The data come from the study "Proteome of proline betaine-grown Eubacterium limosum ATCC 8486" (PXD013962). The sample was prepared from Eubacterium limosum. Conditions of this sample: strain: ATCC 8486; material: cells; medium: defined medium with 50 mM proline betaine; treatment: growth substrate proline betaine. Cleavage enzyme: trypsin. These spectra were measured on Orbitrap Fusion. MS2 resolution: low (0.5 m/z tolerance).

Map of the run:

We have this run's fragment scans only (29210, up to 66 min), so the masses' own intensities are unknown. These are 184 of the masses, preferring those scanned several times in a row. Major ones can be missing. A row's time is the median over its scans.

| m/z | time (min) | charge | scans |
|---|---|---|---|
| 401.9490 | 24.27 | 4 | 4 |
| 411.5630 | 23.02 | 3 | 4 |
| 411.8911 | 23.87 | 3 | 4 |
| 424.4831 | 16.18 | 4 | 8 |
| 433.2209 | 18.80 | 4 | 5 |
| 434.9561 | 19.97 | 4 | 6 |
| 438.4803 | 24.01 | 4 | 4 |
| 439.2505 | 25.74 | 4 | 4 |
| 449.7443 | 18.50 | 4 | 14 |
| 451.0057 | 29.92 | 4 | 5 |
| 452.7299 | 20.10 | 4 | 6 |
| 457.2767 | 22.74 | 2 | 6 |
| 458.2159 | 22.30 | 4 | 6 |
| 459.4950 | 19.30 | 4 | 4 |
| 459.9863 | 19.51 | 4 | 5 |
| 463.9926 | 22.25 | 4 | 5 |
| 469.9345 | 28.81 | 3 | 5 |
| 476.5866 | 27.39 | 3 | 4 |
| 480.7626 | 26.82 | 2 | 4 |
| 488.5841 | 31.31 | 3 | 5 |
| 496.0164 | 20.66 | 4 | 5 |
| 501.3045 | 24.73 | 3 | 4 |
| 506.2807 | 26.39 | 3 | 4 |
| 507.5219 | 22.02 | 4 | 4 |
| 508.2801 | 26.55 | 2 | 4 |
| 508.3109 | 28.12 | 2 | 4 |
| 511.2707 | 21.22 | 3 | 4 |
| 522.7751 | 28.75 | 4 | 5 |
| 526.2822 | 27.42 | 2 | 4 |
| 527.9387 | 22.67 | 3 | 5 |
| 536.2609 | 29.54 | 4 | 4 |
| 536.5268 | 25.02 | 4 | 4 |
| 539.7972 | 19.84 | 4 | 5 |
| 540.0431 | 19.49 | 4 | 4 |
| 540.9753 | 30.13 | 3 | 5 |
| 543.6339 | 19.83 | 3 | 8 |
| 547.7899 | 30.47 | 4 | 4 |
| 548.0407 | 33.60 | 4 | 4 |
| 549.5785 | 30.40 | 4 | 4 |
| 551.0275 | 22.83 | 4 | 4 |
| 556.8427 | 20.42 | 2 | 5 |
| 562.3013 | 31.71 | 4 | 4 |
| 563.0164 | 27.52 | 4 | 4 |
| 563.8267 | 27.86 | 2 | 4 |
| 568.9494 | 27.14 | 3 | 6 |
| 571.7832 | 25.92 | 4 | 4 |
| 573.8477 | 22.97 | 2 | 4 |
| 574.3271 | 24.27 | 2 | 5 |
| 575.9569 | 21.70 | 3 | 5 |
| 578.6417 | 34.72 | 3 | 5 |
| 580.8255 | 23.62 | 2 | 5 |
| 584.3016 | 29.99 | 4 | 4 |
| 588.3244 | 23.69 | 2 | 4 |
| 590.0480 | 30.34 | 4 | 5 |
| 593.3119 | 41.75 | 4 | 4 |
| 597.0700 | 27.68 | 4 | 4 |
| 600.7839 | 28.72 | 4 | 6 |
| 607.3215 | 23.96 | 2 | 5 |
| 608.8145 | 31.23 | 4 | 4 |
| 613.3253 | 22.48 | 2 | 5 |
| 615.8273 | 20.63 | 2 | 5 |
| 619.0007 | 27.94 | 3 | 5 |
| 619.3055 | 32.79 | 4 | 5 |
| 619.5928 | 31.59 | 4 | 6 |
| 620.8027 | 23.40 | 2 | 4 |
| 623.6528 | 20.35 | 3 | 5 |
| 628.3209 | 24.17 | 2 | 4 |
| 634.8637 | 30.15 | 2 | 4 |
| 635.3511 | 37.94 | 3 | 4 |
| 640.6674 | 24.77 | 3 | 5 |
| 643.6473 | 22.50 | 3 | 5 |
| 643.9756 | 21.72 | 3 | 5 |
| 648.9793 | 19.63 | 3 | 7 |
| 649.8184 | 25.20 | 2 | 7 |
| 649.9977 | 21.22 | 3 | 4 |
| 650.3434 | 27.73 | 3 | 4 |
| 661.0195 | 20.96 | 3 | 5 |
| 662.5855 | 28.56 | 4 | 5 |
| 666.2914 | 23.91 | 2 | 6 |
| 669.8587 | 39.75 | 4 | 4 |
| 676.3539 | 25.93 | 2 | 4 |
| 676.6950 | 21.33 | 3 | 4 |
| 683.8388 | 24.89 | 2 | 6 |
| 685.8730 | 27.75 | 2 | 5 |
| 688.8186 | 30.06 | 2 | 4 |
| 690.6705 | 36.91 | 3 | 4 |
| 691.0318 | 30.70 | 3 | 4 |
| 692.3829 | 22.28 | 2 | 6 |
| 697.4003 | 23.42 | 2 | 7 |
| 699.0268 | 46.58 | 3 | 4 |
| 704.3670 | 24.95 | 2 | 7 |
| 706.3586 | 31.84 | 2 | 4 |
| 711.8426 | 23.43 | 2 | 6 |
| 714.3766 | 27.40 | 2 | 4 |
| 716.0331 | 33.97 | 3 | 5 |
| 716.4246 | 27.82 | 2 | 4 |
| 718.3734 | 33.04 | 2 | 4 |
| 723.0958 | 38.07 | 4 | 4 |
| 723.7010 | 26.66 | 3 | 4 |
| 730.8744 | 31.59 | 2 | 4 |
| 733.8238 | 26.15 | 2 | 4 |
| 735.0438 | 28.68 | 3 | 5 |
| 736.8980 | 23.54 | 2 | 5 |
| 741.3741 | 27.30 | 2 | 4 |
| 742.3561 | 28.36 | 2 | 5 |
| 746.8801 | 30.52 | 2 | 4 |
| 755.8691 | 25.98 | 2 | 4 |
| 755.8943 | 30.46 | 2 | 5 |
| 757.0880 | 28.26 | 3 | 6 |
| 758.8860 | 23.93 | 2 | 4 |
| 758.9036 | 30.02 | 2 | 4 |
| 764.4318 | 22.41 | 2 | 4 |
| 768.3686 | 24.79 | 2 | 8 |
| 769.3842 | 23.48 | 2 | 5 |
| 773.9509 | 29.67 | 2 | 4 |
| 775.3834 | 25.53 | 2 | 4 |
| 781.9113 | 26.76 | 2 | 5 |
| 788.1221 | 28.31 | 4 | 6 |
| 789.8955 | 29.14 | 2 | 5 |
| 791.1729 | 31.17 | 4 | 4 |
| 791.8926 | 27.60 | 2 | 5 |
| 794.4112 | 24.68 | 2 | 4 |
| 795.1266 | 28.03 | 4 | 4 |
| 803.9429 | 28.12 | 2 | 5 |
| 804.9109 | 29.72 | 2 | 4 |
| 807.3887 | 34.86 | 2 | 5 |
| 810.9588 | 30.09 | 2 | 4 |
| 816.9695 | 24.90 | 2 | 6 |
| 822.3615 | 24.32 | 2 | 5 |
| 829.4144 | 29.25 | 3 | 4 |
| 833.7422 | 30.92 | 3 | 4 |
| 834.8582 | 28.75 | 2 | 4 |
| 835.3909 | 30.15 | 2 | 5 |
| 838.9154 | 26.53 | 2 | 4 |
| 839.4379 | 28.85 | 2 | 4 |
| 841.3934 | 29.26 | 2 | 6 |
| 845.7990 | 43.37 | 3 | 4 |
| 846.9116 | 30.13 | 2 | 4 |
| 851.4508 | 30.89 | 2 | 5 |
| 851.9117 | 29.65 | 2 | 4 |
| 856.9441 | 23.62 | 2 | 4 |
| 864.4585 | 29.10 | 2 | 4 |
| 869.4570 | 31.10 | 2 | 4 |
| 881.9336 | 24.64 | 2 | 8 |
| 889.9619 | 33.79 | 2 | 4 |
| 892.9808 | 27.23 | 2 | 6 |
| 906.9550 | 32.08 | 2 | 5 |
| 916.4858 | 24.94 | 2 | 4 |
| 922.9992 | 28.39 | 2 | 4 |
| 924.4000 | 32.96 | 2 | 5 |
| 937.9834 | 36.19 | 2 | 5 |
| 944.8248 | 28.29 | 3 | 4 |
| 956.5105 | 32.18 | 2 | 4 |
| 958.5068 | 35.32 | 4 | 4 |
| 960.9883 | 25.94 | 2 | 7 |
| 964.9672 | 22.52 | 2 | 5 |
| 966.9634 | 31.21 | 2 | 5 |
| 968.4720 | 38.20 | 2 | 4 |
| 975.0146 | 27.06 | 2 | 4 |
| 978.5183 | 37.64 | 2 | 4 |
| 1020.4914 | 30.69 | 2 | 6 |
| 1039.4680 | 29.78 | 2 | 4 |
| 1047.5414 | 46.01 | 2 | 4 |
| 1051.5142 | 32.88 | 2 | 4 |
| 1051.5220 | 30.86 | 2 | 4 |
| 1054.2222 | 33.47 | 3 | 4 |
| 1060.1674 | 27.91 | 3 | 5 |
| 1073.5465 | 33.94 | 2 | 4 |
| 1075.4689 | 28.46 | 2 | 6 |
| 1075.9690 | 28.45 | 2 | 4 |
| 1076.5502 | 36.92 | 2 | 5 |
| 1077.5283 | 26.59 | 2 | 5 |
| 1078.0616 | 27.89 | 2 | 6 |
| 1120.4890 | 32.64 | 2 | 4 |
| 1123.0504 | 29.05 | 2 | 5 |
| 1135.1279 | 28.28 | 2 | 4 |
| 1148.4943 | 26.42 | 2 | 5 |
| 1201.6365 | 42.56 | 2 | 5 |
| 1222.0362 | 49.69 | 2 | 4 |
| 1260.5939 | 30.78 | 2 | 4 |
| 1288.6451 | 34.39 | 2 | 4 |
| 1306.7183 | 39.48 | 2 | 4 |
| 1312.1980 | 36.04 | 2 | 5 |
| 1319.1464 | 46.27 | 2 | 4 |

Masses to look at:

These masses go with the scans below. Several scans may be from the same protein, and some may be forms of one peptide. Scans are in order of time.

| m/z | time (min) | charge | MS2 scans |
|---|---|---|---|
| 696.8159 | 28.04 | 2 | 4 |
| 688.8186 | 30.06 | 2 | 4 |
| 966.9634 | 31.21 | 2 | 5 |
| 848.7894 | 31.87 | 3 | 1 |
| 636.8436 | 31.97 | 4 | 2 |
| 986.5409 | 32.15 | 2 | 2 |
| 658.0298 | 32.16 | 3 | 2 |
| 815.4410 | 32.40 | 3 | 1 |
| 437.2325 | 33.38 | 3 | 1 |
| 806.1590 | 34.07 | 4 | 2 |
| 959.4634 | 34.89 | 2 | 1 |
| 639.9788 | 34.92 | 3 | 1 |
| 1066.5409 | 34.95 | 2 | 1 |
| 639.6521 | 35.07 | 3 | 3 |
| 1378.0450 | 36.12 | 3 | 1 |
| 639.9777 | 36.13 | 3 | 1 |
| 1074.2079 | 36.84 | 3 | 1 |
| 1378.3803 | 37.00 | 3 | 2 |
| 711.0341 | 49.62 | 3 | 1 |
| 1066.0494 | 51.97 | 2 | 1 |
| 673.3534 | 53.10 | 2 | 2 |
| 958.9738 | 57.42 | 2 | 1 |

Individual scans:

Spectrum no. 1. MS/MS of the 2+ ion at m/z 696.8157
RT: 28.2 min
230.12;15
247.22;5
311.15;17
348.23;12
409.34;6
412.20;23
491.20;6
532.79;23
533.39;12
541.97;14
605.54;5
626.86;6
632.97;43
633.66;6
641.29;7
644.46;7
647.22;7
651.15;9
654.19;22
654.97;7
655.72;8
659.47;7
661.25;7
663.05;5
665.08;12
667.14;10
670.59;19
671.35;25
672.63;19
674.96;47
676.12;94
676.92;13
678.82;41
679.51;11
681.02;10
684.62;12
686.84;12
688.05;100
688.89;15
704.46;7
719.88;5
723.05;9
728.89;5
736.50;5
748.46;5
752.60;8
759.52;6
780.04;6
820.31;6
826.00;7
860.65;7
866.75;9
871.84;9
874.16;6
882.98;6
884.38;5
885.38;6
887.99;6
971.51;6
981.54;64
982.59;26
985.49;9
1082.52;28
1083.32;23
Peptide candidates:
1) YM(ox)TPGGVFDAYR [fairly high, 90%]
Fragment matches: {"b2": 311.15, "y3": 409.34, "b3": 412.20, "b4-H2O": 491.20, "y10-H2O++": 532.79, "y10++": 541.97, "y5": 671.35, "precursor-H2O++": 688.05, "b7-H2O": 704.46, "y8": 884.38, "y9": 981.54, "y9 isotope": 982.59, "y10": 1082.52}

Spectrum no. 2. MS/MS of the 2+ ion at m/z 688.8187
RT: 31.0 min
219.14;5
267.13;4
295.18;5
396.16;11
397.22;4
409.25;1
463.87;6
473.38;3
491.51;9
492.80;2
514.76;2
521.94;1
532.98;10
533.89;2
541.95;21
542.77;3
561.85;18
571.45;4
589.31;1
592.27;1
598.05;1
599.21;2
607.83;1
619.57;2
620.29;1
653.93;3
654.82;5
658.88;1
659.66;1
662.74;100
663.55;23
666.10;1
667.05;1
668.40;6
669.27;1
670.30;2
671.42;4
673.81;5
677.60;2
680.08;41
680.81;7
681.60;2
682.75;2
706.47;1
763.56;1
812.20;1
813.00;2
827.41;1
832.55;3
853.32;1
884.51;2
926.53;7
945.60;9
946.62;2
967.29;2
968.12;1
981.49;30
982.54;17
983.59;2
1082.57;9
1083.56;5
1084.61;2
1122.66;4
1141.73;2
Against scan 1, this peptide measures about 15.99 Da lighter. Recurring here: that scan's y3, y5, y8, y9, y10 and y10++. Shifted by that mass: scan 1's b2 to 295.18, b3 to 396.16.
Peptide candidates:
1) YMTPGGVFDAYR [high, 99%]
Fragment matches: {"a2": 267.13, "b2": 295.18, "b3": 396.16, "b3 isotope": 397.22, "y3": 409.25, "y9++": 491.51, "y10-H2O++": 532.98, "y10++": 541.95, "y5": 671.42, "precursor-H2O++": 680.08, "y8": 884.51, "y9": 981.49, "y9 isotope": 982.54, "y10": 1082.57, "y10 isotope": 1083.56}

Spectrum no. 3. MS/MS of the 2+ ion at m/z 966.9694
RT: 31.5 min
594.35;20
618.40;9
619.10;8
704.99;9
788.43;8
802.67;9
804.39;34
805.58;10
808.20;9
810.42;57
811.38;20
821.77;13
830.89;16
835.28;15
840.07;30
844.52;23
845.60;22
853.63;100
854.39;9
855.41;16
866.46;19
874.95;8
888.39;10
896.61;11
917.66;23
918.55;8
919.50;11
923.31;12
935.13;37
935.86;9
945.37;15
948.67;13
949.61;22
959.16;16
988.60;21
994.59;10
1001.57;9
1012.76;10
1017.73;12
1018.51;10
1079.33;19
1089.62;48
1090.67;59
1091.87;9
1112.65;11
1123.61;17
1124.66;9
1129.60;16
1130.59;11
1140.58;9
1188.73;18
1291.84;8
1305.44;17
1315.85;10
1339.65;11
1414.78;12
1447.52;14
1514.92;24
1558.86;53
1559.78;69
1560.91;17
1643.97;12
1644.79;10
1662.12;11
Peptide candidates:
1) VQM(ox)PC(cam)LVTALGEMNTPR [high, 99%]
Fragment matches: {"y5": 618.40, "y7": 804.39, "y7 isotope": 805.58, "b7": 844.52, "y15++": 853.63, "y8 or y16++": 917.66, "y9": 988.60, "y10": 1089.62, "b10-NH3": 1112.65, "b10": 1129.60, "b10 isotope": 1130.59, "y11": 1188.73, "b12": 1315.85, "y14": 1558.86}

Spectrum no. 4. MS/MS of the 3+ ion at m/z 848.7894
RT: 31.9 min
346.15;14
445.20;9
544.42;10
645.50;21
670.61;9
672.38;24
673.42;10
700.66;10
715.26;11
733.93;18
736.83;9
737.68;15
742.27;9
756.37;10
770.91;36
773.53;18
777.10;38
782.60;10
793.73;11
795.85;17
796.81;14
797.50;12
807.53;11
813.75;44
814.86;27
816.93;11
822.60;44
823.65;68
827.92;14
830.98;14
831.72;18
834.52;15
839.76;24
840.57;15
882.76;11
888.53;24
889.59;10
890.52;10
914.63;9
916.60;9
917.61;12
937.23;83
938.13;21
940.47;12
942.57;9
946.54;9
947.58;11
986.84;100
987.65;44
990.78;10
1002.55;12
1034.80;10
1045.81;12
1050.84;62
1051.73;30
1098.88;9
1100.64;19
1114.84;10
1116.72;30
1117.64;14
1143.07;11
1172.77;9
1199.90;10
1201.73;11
Peptide candidates:
1) TDEVKVWTLENIEVDKTNIGLK [high, 99%]
Fragment matches: {"b3": 346.15, "b4": 445.20, "y5": 544.42, "y6": 645.50, "b6 or y12++": 672.38, "b12++": 715.26, "y7": 773.53, "y20+++": 777.10, "y14++": 793.73, "y8": 888.53, "y8 isotope": 889.59, "y16++": 937.23, "y17++": 986.84, "y9": 987.65, "y18++": 1050.84, "b19++": 1114.84, "y10": 1116.72, "y10 isotope": 1117.64, "b20++": 1143.07, "b21++": 1199.90, "b10": 1201.73}

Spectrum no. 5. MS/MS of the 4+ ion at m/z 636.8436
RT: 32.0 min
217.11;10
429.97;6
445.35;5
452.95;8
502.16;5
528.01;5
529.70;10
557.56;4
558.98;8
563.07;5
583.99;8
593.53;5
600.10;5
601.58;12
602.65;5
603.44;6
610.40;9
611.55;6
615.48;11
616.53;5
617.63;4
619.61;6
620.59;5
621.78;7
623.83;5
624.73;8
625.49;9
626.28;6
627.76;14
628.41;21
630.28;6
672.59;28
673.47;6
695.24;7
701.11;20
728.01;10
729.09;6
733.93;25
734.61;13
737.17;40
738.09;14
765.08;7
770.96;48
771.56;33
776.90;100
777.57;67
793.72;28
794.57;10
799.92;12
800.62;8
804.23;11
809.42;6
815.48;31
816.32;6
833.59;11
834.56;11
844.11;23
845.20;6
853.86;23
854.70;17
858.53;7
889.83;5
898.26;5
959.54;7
Peptide candidates:
1) TDEVKVWTLENIEVDKTNIGLK [high, 99%]
Fragment matches: {"b2": 217.11, "y14+++": 529.70, "b10++": 601.58, "y11++": 615.48, "y12++": 672.59, "y18+++": 701.11, "y13-H2O++ or y19-H2O+++": 728.01, "y19+++": 733.93, "y13++": 737.17, "y20+++": 776.90, "y14++": 793.72, "y21+++": 815.48, "y15++": 844.11, "b7": 858.53, "b8": 959.54}

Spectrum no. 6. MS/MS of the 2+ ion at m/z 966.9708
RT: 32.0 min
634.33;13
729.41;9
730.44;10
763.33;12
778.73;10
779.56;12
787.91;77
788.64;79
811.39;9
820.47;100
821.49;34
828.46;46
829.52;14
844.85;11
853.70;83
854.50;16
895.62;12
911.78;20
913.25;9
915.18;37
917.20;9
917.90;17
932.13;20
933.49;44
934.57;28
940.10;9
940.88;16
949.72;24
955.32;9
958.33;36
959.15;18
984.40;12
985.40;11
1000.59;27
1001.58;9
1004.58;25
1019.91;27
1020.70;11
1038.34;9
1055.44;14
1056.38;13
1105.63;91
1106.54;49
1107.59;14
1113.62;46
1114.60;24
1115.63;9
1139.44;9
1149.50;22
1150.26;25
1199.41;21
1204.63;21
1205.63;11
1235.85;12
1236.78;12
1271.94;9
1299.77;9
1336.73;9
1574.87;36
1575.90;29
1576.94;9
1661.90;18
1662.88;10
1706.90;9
Peptide candidates:
1) VQMPC(cam)LVTALGEM(ox)NTPR [high, 99%]
Fragment matches: {"y5": 634.33, "b6": 729.41, "y6": 763.33, "y14++": 787.91, "b7-NH3": 811.39, "y7": 820.47, "y7 isotope": 821.49, "b7": 828.46, "b7 isotope": 829.52, "y15++": 853.70, "y8": 933.49, "y8 isotope": 934.57, "precursor-H2O++": 958.33, "b9": 1000.59, "b9 isotope": 1001.58, "y9": 1004.58, "y10": 1105.63, "y10 isotope": 1106.54, "b10": 1113.62, "b10 isotope": 1114.60, "y11": 1204.63, "y11 isotope": 1205.63, "b12": 1299.77, "y14": 1574.87, "y14 isotope": 1575.90, "b15": 1661.90, "b15 isotope": 1662.88}

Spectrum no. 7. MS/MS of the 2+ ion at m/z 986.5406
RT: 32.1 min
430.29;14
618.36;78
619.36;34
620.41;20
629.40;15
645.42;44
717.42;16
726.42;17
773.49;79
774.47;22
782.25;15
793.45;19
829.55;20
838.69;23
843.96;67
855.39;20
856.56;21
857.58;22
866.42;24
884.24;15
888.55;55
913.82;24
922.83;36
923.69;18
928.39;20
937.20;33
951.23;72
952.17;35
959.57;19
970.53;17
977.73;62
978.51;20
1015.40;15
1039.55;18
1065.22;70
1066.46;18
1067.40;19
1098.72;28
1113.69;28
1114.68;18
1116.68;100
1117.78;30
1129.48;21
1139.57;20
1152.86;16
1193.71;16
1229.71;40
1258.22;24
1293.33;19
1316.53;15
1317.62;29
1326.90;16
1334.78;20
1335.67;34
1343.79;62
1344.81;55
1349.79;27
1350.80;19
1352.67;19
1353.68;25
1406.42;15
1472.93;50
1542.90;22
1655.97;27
Against scan 4, this peptide measures about 572.28 Da lighter. Recurring here: scan 4's y6, y7, y8, y10, y14++ and y16++. Shifted by that mass: scan 4's b10 to 629.40 (b5 here).
Peptide candidates:
1) VWTLENIEVDKTNIGLK [high, 99%]
Fragment matches: {"y4": 430.29, "b5": 629.40, "y6": 645.42, "b6-NH3": 726.42, "y7": 773.49, "y7 isotope": 774.47, "y14++": 793.45, "y15++": 843.96, "b7": 856.56, "y8": 888.55, "y16++": 937.20, "precursor-H2O++": 977.73, "y10": 1116.68, "y10 isotope": 1117.78, "y11": 1229.71, "y12": 1343.79, "y12 isotope": 1344.81, "y13": 1472.93, "b13": 1542.90, "b14": 1655.97}

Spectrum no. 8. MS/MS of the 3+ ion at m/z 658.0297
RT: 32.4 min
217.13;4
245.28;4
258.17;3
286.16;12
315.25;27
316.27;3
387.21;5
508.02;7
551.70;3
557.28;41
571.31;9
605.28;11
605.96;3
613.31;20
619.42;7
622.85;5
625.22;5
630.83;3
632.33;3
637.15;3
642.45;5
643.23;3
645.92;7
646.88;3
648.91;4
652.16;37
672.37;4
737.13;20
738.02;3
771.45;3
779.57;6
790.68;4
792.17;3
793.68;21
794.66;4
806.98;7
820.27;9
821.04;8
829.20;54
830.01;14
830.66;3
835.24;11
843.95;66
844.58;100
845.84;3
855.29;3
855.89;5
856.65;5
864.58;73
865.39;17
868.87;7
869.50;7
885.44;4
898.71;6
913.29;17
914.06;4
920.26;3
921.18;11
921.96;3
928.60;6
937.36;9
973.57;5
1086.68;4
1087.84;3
Same neutral mass as scan 7, at another charge and at about the same time. Recurring here: scan 7's y14++, y15++ and y16++.
Peptide candidates:
1) VWTLENIEVDKTNIGLK [high, 99%]
Fragment matches: {"a2": 258.17, "b2": 286.16, "b5++": 315.25, "b3": 387.21, "precursor-H2O+++": 652.16, "y12++": 672.37, "y13++": 737.13, "y14++": 793.68, "y15-H2O++": 835.24, "y15++": 843.95, "b16++": 913.29, "y16++": 937.36}

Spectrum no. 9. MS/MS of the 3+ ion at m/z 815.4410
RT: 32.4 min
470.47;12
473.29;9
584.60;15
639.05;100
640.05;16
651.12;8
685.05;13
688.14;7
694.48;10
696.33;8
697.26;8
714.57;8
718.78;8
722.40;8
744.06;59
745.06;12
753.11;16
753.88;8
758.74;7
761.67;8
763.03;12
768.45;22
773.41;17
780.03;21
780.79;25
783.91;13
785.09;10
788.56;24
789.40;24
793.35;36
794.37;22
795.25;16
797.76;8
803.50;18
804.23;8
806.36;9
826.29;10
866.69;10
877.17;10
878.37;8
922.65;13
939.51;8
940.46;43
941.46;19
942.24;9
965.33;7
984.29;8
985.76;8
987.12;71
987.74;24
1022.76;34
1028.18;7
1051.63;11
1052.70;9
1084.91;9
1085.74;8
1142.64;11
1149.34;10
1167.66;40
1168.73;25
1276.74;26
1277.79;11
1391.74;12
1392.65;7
Peptide candidates:
1) ALKAAGTVVQLDPQESADFLLEK at M+1 [fairly high, 90%]
Fragment matches: {"b10++": 470.47, "b12++": 584.60, "y11++": 639.05, "b8-H2O": 694.48, "y12++": 696.33, "y13-H2O++": 744.06, "b15++": 761.67, "y15++": 866.69, "y8": 922.65, "b10": 939.51, "b20++": 1028.18, "y9": 1051.63, "b21++": 1084.91, "b22++": 1149.34, "b12": 1167.66, "b12 isotope": 1168.73, "y11": 1276.74, "y11 isotope": 1277.79, "y12": 1391.74, "y12 isotope": 1392.65}

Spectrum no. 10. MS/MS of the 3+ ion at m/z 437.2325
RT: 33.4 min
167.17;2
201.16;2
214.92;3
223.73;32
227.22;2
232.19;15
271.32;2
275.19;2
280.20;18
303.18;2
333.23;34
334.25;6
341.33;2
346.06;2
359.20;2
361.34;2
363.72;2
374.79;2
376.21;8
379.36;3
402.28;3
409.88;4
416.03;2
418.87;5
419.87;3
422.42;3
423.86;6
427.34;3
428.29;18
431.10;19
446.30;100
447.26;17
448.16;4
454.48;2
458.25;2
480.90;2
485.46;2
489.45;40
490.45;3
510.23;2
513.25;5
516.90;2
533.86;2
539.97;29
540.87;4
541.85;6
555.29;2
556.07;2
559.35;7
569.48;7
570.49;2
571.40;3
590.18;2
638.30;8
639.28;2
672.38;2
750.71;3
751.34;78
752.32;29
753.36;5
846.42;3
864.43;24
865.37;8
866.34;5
Peptide candidates:
1) MLDYDLIITGR [high, 99%]
Fragment matches: {"y4++": 223.73, "y2": 232.19, "y5++": 280.20, "y3": 333.23, "b6++": 376.21, "y4-H2O": 428.29, "y4": 446.30, "y4 isotope": 447.26, "b8++": 489.45, "b9++": 539.97, "y5": 559.35, "b5": 638.30, "b5 isotope": 639.28, "b6": 751.34, "b6 isotope": 752.32, "b7-H2O": 846.42, "b7": 864.43, "b7 isotope": 865.37}

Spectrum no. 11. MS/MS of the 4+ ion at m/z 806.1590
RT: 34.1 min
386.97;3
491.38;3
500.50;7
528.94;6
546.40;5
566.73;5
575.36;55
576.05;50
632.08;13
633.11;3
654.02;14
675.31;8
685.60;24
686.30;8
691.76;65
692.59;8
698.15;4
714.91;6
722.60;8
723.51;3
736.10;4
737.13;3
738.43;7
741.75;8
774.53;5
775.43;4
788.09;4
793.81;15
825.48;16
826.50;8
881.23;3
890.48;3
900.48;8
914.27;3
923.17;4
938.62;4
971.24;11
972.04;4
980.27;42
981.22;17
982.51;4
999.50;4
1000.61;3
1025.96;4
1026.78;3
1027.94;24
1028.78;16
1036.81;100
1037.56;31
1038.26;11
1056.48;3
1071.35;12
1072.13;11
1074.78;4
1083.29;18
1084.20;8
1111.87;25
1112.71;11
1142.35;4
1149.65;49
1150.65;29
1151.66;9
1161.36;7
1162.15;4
Peptide candidates:
1) QAIDGDTAQVGPQIAEHLNIPNISYAEDIK at M+1 [fairly high, 85%]
Fragment matches: {"y5": 575.36, "y11++": 632.08, "y19+++": 722.60, "y6": 738.43, "y7": 825.48, "y7 isotope": 826.50, "b9": 900.48, "b18++": 923.17, "y8": 938.62, "b19++": 980.27, "b10-NH3": 982.51, "b10": 999.50, "b10 isotope": 1000.61, "b20++": 1036.81, "b11": 1056.48, "y19++": 1083.29, "y20++": 1111.87, "b22++": 1142.35, "y10": 1149.65, "y10 isotope": 1150.65, "y21++": 1161.36}

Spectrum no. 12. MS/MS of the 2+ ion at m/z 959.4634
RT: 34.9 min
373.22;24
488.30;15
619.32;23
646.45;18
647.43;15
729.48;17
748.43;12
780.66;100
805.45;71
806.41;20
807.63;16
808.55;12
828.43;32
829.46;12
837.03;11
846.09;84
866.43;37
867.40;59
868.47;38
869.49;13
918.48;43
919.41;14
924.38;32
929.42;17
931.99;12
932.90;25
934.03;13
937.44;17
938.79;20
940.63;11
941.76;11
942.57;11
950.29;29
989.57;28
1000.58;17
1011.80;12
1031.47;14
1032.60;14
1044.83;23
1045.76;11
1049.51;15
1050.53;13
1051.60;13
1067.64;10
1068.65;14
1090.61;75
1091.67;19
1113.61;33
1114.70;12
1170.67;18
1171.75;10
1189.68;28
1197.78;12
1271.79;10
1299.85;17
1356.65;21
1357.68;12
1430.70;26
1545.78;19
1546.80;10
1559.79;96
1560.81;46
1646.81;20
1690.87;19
Against scan 6, this peptide measures about 15.01 Da lighter. Recurring here: scan 6's b6, b7, b9 and b10. Shifted by that mass: that scan's b15 to 1646.81, y5 to 619.32, y6 to 748.43, y7 to 805.45, y8 to 918.48.
Peptide candidates:
1) VQMPC(cam)LVTALGEMN(deam)TPR [high, 99%]
Fragment matches: {"y3": 373.22, "y4": 488.30, "y5": 619.32, "b6": 729.48, "y6": 748.43, "y14++": 780.66, "y7": 805.45, "y7 isotope": 806.41, "b7": 828.43, "b7 isotope": 829.46, "y15++": 846.09, "y8": 918.48, "y8 isotope": 919.41, "b8": 929.42, "y9": 989.57, "b9": 1000.58, "y10": 1090.61, "y10 isotope": 1091.67, "b10": 1113.61, "b10 isotope": 1114.70, "b11": 1170.67, "b11 isotope": 1171.75, "y11": 1189.68, "b13": 1430.70, "b14": 1545.78, "b14 isotope": 1546.80, "y14": 1559.79, "y14 isotope": 1560.81, "b15": 1646.81, "y15": 1690.87}

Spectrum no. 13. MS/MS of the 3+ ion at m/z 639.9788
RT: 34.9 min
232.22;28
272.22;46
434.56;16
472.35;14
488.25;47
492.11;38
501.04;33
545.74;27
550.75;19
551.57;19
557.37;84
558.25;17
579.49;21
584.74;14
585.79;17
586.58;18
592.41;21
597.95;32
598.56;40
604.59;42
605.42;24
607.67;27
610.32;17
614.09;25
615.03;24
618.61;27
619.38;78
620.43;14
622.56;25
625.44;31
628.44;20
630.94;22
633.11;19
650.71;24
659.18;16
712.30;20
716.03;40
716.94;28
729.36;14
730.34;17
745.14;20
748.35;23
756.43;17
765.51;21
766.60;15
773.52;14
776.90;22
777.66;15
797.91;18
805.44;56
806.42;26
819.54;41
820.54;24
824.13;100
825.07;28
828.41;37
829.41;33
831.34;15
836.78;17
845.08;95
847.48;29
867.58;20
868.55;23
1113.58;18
The same neutral mass as scan 12, in a different charge state and at about the same time. Shared peaks include that scan's b6, b7, b10, y4, y5, y6 and y7.
Peptide candidates:
1) VQMPC(cam)LVTALGEMN(deam)TPR [fairly high, 90%]
Fragment matches: {"y2": 272.22, "y4": 488.25, "b9++": 501.04, "y10++": 545.74, "b10++": 557.37, "b11++": 585.79, "y5": 619.38, "y5 isotope": 620.43, "b12++": 650.71, "b13++": 716.03, "b6": 729.36, "y6-H2O": 730.34, "y6": 748.35, "b14++": 773.52, "y7": 805.44, "y7 isotope": 806.42, "b15++": 824.13, "b7": 828.41, "b10": 1113.58}

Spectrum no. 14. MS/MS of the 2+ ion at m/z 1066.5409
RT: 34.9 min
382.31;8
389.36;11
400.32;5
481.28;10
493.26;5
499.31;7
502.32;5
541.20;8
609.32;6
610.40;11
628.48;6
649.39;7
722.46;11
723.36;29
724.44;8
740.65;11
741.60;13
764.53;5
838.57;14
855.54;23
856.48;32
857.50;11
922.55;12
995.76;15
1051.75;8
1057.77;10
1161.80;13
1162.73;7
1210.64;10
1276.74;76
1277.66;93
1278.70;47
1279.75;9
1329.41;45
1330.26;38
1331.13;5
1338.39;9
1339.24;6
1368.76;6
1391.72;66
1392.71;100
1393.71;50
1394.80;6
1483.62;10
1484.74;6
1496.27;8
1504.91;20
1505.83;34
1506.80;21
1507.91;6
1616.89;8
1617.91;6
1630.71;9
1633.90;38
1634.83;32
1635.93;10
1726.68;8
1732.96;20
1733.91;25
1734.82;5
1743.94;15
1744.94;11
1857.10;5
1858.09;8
Peptide candidates:
1) AAGTVVQ(deam)LDPQESADFLLEK [medium, 75%]
2) AAGTVVQLDPQ(deam)ESADFLLEK [very low, 20%]
Fragment matches (best match): {"b5-H2O": 382.31, "y3": 389.36, "b5": 400.32, "b6-H2O": 481.28, "b6": 499.31, "y4": 502.32, "b7-H2O": 610.40, "b7": 628.48, "y5": 649.39, "b8-H2O": 723.36, "b8": 741.60, "y6": 764.53, "b9-H2O": 838.57, "b9": 856.48, "b9 isotope": 857.50, "y8": 922.55, "y18++": 995.76, "y9": 1051.75, "precursor-H2O++": 1057.77, "b12": 1210.64, "y11": 1276.74, "b14": 1368.76, "y12": 1391.72, "y13": 1504.91, "y14-NH3": 1616.89, "y14-NH3 isotope": 1617.91, "b16": 1630.71, "y14": 1633.90, "y14 isotope": 1634.83, "y15": 1732.96, "y15 isotope": 1733.91, "b17": 1743.94, "b17 isotope": 1744.94, "b18": 1857.10}

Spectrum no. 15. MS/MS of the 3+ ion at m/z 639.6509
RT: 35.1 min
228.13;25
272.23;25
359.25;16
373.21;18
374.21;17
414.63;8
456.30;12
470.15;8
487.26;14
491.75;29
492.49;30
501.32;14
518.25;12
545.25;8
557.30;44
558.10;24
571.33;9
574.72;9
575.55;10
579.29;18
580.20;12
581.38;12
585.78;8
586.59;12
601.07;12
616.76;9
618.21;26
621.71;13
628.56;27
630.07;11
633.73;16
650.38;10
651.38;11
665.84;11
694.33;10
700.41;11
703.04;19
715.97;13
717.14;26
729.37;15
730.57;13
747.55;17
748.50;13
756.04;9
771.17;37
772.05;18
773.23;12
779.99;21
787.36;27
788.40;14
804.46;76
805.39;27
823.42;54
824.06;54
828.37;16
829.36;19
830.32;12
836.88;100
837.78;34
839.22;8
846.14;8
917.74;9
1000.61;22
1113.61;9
Against scan 12, this peptide measures about 0.98 Da lighter. Recurring here: that scan's b6, b7, b9, b10 and y3.
Peptide candidates:
1) VQMPC(cam)LVTALGEMNTPR [high, 99%]
Fragment matches: {"b2": 228.13, "y2": 272.23, "b3": 359.25, "y3": 373.21, "b7++": 414.63, "b4": 456.30, "y4": 487.26, "y10++": 545.25, "b10++": 557.30, "b11++ or y11-H2O++": 585.78, "y5": 618.21, "b12++": 650.38, "y12++": 651.38, "b13++": 715.97, "b6": 729.37, "y6": 747.55, "y14-H2O++": 771.17, "y14++": 779.99, "y7-NH3": 787.36, "y7-NH3 isotope": 788.40, "y7": 804.46, "y7 isotope": 805.39, "b15++": 823.42, "b7": 828.37, "b9": 1000.61, "b10": 1113.61}

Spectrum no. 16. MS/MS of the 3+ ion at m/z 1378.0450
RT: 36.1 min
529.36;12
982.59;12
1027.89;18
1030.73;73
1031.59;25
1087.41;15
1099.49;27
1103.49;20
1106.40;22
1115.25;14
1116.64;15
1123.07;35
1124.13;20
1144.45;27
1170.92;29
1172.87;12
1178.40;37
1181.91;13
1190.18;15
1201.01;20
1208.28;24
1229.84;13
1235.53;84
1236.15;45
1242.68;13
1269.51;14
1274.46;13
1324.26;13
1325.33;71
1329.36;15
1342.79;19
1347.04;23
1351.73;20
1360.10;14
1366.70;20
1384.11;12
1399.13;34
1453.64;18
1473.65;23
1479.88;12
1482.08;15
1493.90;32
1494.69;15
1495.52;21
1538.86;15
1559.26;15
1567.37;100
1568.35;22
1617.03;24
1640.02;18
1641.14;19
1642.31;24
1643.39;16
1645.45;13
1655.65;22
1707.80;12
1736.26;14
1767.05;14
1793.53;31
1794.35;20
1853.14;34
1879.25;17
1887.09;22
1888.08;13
Peptide candidates:
1) QAIDGDTAQVGPQIAEHLN(deam)IPNISYAEDIKVEGDAVIVK [medium, 65%]
2) QAIDGDTAQVGPQIAEHLNIPN(deam)ISYAEDIKVEGDAVIVK [very low, 10%]
Fragment matches (best match): {"y5": 529.36, "y19++": 1030.73, "y20++": 1087.41, "y11": 1170.92, "y33+++": 1178.40, "b23-H2O++": 1190.18, "y22++": 1201.01, "b24++": 1242.68, "y23++": 1269.51, "b25++": 1324.26, "y24-H2O++": 1325.33, "b26++": 1360.10, "a14": 1366.70, "y29++": 1567.37, "y30++": 1617.03, "y33++": 1767.05, "b34-H2O++": 1793.53, "y35++": 1853.14}

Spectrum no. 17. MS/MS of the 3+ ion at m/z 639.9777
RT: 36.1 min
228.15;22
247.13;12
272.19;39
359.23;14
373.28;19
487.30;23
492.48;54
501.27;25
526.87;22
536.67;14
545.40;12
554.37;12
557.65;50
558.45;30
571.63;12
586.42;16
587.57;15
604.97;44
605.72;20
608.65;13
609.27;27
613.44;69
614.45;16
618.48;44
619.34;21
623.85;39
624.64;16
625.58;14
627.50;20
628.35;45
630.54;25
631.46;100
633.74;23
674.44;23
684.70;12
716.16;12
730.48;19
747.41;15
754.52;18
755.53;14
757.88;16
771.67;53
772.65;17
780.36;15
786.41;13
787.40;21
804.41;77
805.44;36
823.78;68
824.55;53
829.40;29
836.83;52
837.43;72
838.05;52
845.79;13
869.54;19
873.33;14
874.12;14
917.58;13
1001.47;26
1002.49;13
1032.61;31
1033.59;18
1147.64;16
Peptide candidates:
1) VQ(deam)MPC(cam)LVTALGEMNTPR [very low, 30%]
Fragment matches: {"y2": 272.19, "y3": 373.28, "y4": 487.30, "b9-H2O++": 492.48, "b9++": 501.27, "y10++": 545.40, "b10++": 557.65, "y5": 618.48, "y5 isotope": 619.34, "y6": 747.41, "y14++": 780.36, "y7-H2O": 786.41, "y7-NH3": 787.40, "y7": 804.41, "y7 isotope": 805.44, "b15++": 823.78, "b7": 829.40, "y8": 917.58, "b9": 1001.47, "b9 isotope": 1002.49}

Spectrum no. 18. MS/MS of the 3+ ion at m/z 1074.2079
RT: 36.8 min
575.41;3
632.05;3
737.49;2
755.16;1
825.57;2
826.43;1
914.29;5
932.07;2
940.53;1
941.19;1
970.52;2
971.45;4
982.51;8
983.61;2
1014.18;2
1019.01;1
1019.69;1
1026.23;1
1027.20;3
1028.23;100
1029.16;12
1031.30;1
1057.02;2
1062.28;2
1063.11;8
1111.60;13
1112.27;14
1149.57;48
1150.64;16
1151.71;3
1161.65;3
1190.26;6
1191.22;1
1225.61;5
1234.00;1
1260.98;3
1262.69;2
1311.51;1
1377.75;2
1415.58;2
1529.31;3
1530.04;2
Peptide candidates:
1) QAIDGDTAQVGPQIAEHLNIPNISYAEDIK [fairly high, 90%]
Fragment matches: {"y11++": 632.05, "b10-NH3": 982.51, "b10-NH3 isotope": 983.61, "y20++": 1111.60, "y10": 1149.57, "y10 isotope": 1150.64, "y22++": 1225.61, "y23++": 1260.98, "y11": 1262.69}

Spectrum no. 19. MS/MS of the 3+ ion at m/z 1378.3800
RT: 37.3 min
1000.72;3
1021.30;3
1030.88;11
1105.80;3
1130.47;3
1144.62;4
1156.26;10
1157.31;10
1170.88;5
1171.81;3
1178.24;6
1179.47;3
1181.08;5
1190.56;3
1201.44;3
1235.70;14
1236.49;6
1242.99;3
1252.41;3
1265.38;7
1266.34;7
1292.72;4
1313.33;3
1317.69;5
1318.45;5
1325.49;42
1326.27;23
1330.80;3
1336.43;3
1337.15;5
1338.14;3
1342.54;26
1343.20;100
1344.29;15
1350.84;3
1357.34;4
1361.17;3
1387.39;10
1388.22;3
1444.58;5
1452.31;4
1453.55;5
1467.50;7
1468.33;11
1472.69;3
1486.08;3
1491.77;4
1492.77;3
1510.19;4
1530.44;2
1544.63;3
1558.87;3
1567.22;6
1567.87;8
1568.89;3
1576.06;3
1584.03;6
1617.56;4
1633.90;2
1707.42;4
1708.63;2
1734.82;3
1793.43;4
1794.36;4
Peptide candidates:
1) QAIDGDTAQVGPQIAEHLNIPNISYAEDIKVEGDAVIVK at M+2 [low, 45%]
2) QAIDGDTAQVGPQIAEHLNIPN(deam)ISYAEDIKVEGDAVIVK at M+1 [very low, 5%]
Fragment matches (best match): {"y19++": 1030.88, "y35+++": 1235.70}

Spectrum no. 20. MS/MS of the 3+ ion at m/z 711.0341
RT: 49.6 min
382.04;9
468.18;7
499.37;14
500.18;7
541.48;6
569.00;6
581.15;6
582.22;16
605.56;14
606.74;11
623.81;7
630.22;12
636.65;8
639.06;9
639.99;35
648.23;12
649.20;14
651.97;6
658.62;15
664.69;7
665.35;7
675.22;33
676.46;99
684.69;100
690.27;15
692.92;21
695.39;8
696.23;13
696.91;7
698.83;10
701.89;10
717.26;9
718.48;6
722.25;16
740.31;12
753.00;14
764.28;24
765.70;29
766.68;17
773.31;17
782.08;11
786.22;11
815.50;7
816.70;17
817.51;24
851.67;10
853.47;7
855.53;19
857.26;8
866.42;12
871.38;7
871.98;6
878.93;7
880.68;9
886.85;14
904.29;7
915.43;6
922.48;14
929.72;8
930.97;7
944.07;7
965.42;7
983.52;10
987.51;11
Peptide candidates:
1) AAGTVVQLDPQESADFLLEK [fairly high, 90%]
Fragment matches: {"b6": 499.37, "b12++": 605.56, "y11++": 639.06, "b13-H2O++": 639.99, "y5 or b13++": 649.20, "b14-H2O++": 675.22, "b14++": 684.69, "y12++": 696.23, "b8": 740.31, "y13++": 753.00, "y6": 764.28, "b16++": 815.50, "b9": 855.53, "y15++": 866.42, "b17++": 871.98, "y8": 922.48}

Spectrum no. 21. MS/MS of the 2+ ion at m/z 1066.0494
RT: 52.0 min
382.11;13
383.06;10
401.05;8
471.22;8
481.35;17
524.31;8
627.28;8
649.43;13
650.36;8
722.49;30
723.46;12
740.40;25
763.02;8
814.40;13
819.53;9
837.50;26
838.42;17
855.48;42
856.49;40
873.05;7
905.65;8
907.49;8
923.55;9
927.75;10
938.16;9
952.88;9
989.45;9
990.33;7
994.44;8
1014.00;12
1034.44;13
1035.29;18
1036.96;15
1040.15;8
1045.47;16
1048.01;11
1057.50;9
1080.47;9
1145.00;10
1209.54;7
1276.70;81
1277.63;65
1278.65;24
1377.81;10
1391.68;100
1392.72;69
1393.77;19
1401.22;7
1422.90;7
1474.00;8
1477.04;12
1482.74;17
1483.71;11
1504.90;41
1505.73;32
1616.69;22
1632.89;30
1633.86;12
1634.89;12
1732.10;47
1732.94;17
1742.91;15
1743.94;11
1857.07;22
Peptide candidates:
1) AAGTVVQLDPQESADFLLEK [high, 99%]
Fragment matches: {"b5-H2O": 382.11, "b6-H2O": 481.35, "b7": 627.28, "y5": 649.43, "b8-H2O": 722.49, "b8": 740.40, "b9-H2O": 837.50, "b9": 855.48, "y8-NH3": 905.65, "b11": 1080.47, "b12": 1209.54, "y11": 1276.70, "y11 isotope": 1277.63, "y12": 1391.68, "y12 isotope": 1392.72, "b15": 1482.74, "b15 isotope": 1483.71, "y13": 1504.90, "y13 isotope": 1505.73, "y14": 1632.89, "y14 isotope": 1633.86, "y15": 1732.10, "y15 isotope": 1732.94, "b17": 1742.91, "b17 isotope": 1743.94}

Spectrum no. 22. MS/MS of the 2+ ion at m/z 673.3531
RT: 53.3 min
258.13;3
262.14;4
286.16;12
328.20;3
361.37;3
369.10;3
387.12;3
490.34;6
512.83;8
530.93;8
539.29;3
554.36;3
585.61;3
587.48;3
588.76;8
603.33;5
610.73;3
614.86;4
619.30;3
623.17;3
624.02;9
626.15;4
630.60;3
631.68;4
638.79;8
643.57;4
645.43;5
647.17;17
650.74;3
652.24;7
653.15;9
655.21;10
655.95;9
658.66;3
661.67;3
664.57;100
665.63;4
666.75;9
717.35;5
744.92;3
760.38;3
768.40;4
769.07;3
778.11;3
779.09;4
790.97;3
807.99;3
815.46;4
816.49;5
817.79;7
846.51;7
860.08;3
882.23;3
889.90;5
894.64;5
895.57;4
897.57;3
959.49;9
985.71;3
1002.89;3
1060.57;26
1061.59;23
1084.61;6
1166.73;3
Relative to scan 7, this peptide measures about 626.38 Da lighter. Shifted by that mass: that scan's y8 to 262.14 (y2 here), y10 to 490.34 (y4 here), y11 to 603.33 (y5 here), y12 to 717.35 (y6 here), y13 to 846.51 (y7 here).
Peptide candidates:
1) VWTLENIEVDK [high, 99%]
Fragment matches: {"a2": 258.13, "y2": 262.14, "b2": 286.16, "y3": 361.37, "b3": 387.12, "y4": 490.34, "y9++": 530.93, "y5": 603.33, "y10++": 624.02, "precursor-H2O++": 664.57, "y6": 717.35, "y7": 846.51, "y8": 959.49, "y9": 1060.57, "b9": 1084.61}

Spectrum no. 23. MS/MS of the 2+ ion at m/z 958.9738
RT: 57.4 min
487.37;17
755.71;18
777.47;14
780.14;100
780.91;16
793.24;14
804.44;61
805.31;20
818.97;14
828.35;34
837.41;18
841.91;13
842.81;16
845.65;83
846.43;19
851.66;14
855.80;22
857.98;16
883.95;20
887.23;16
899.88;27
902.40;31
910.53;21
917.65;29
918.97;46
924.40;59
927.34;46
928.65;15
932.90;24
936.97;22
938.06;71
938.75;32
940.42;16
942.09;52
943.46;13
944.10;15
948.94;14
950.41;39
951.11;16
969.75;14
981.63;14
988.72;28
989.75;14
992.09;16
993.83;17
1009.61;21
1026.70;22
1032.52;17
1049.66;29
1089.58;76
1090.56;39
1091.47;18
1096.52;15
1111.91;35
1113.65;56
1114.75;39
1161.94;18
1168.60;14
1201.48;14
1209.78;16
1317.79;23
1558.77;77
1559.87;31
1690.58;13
The same neutral mass as scan 15, in a different charge state, but 22 min later. Recurring here: scan 15's b7, b10, y4, y7 and y14++.
Peptide candidates:
1) VQMPC(cam)LVTALGEMNTPR [fairly high, 90%]
Fragment matches: {"y4": 487.37, "y14++": 780.14, "y7": 804.44, "y7 isotope": 805.31, "b7": 828.35, "y15++": 845.65, "y8": 917.65, "precursor-H2O++": 950.41, "y9": 988.72, "y9 isotope": 989.75, "y10": 1089.58, "y10 isotope": 1090.56, "b10-NH3": 1096.52, "b10": 1113.65, "b10 isotope": 1114.75, "y14": 1558.77, "y14 isotope": 1559.87}

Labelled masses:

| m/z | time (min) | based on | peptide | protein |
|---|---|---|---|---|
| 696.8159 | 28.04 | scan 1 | YM(ox)TPGGVFDAYR | Electron transfer flavoprotein small subunit (A0AAC9W1U6) |
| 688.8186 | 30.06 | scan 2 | YMTPGGVFDAYR | Electron transfer flavoprotein small subunit (A0AAC9W1U6) |
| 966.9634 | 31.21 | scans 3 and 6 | VQMPC(cam)LVTALGEM(ox)NTPR | Electron transfer flavoprotein small subunit (A0AAC9W1U6) |
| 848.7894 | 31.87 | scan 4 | TDEVKVWTLENIEVDKTNIGLK | Electron transfer flavoprotein small subunit (A0AAC9W1U6) |
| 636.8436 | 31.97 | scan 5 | TDEVKVWTLENIEVDKTNIGLK | Electron transfer flavoprotein small subunit (A0AAC9W1U6) |
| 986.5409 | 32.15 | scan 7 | VWTLENIEVDKTNIGLK | Electron transfer flavoprotein small subunit (A0AAC9W1U6) |
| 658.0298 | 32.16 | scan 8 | VWTLENIEVDKTNIGLK | Electron transfer flavoprotein small subunit (A0AAC9W1U6) |
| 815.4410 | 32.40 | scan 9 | ALKAAGTVVQLDPQESADFLLEK at M+1 | Electron transfer flavoprotein small subunit (A0AAC9W1U6) |
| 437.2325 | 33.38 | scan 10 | MLDYDLIITGR | Electron transfer flavoprotein small subunit (A0AAC9W1U6) |
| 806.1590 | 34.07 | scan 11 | QAIDGDTAQVGPQIAEHLNIPNISYAEDIK at M+1 | Electron transfer flavoprotein small subunit (A0AAC9W1U6) |
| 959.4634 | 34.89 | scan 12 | VQMPC(cam)LVTALGEMN(deam)TPR | Electron transfer flavoprotein small subunit (A0AAC9W1U6) |
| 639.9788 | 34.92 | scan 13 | VQMPC(cam)LVTALGEMN(deam)TPR | Electron transfer flavoprotein small subunit (A0AAC9W1U6) |
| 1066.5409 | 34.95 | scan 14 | AAGTVVQ(deam)LDPQESADFLLEK (site uncertain) | Electron transfer flavoprotein small subunit (A0AAC9W1U6) |
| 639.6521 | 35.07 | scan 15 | VQMPC(cam)LVTALGEMNTPR | Electron transfer flavoprotein small subunit (A0AAC9W1U6) |
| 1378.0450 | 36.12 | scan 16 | QAIDGDTAQVGPQIAEHLN(deam)IPNISYAEDIKVEGDAVIVK (uncertain) | Electron transfer flavoprotein small subunit (A0AAC9W1U6), if the peptide is right |
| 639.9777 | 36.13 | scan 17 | VQ(deam)MPC(cam)LVTALGEMNTPR (only a guess) | Electron transfer flavoprotein small subunit (A0AAC9W1U6), if the peptide is right |
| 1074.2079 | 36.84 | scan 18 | QAIDGDTAQVGPQIAEHLNIPNISYAEDIK | Electron transfer flavoprotein small subunit (A0AAC9W1U6) |
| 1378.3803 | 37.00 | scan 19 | QAIDGDTAQVGPQIAEHLNIPNISYAEDIKVEGDAVIVK at M+2 (only a guess) | Electron transfer flavoprotein small subunit (A0AAC9W1U6), if the peptide is right |
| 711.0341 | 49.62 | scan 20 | AAGTVVQLDPQESADFLLEK | Electron transfer flavoprotein small subunit (A0AAC9W1U6) |
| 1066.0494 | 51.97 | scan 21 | AAGTVVQLDPQESADFLLEK | Electron transfer flavoprotein small subunit (A0AAC9W1U6) |
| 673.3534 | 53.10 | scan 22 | VWTLENIEVDK | Electron transfer flavoprotein small subunit (A0AAC9W1U6) |
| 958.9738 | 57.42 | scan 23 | VQMPC(cam)LVTALGEMNTPR | Electron transfer flavoprotein small subunit (A0AAC9W1U6) |

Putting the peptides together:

- Scans 1, 2, 3, 4, 5, 6, 7, 8, 9, 10, 11, 12, 13, 14, 15, 18, 20, 21, 22 and 23: 9 peptides of Electron transfer flavoprotein small subunit (B2M23_01175, A0AAC9W1U6). These scans cover residues 107-147, 168-218 and 231-253 of its 260 residues. Scans 16, 17 and 19 may belong here too.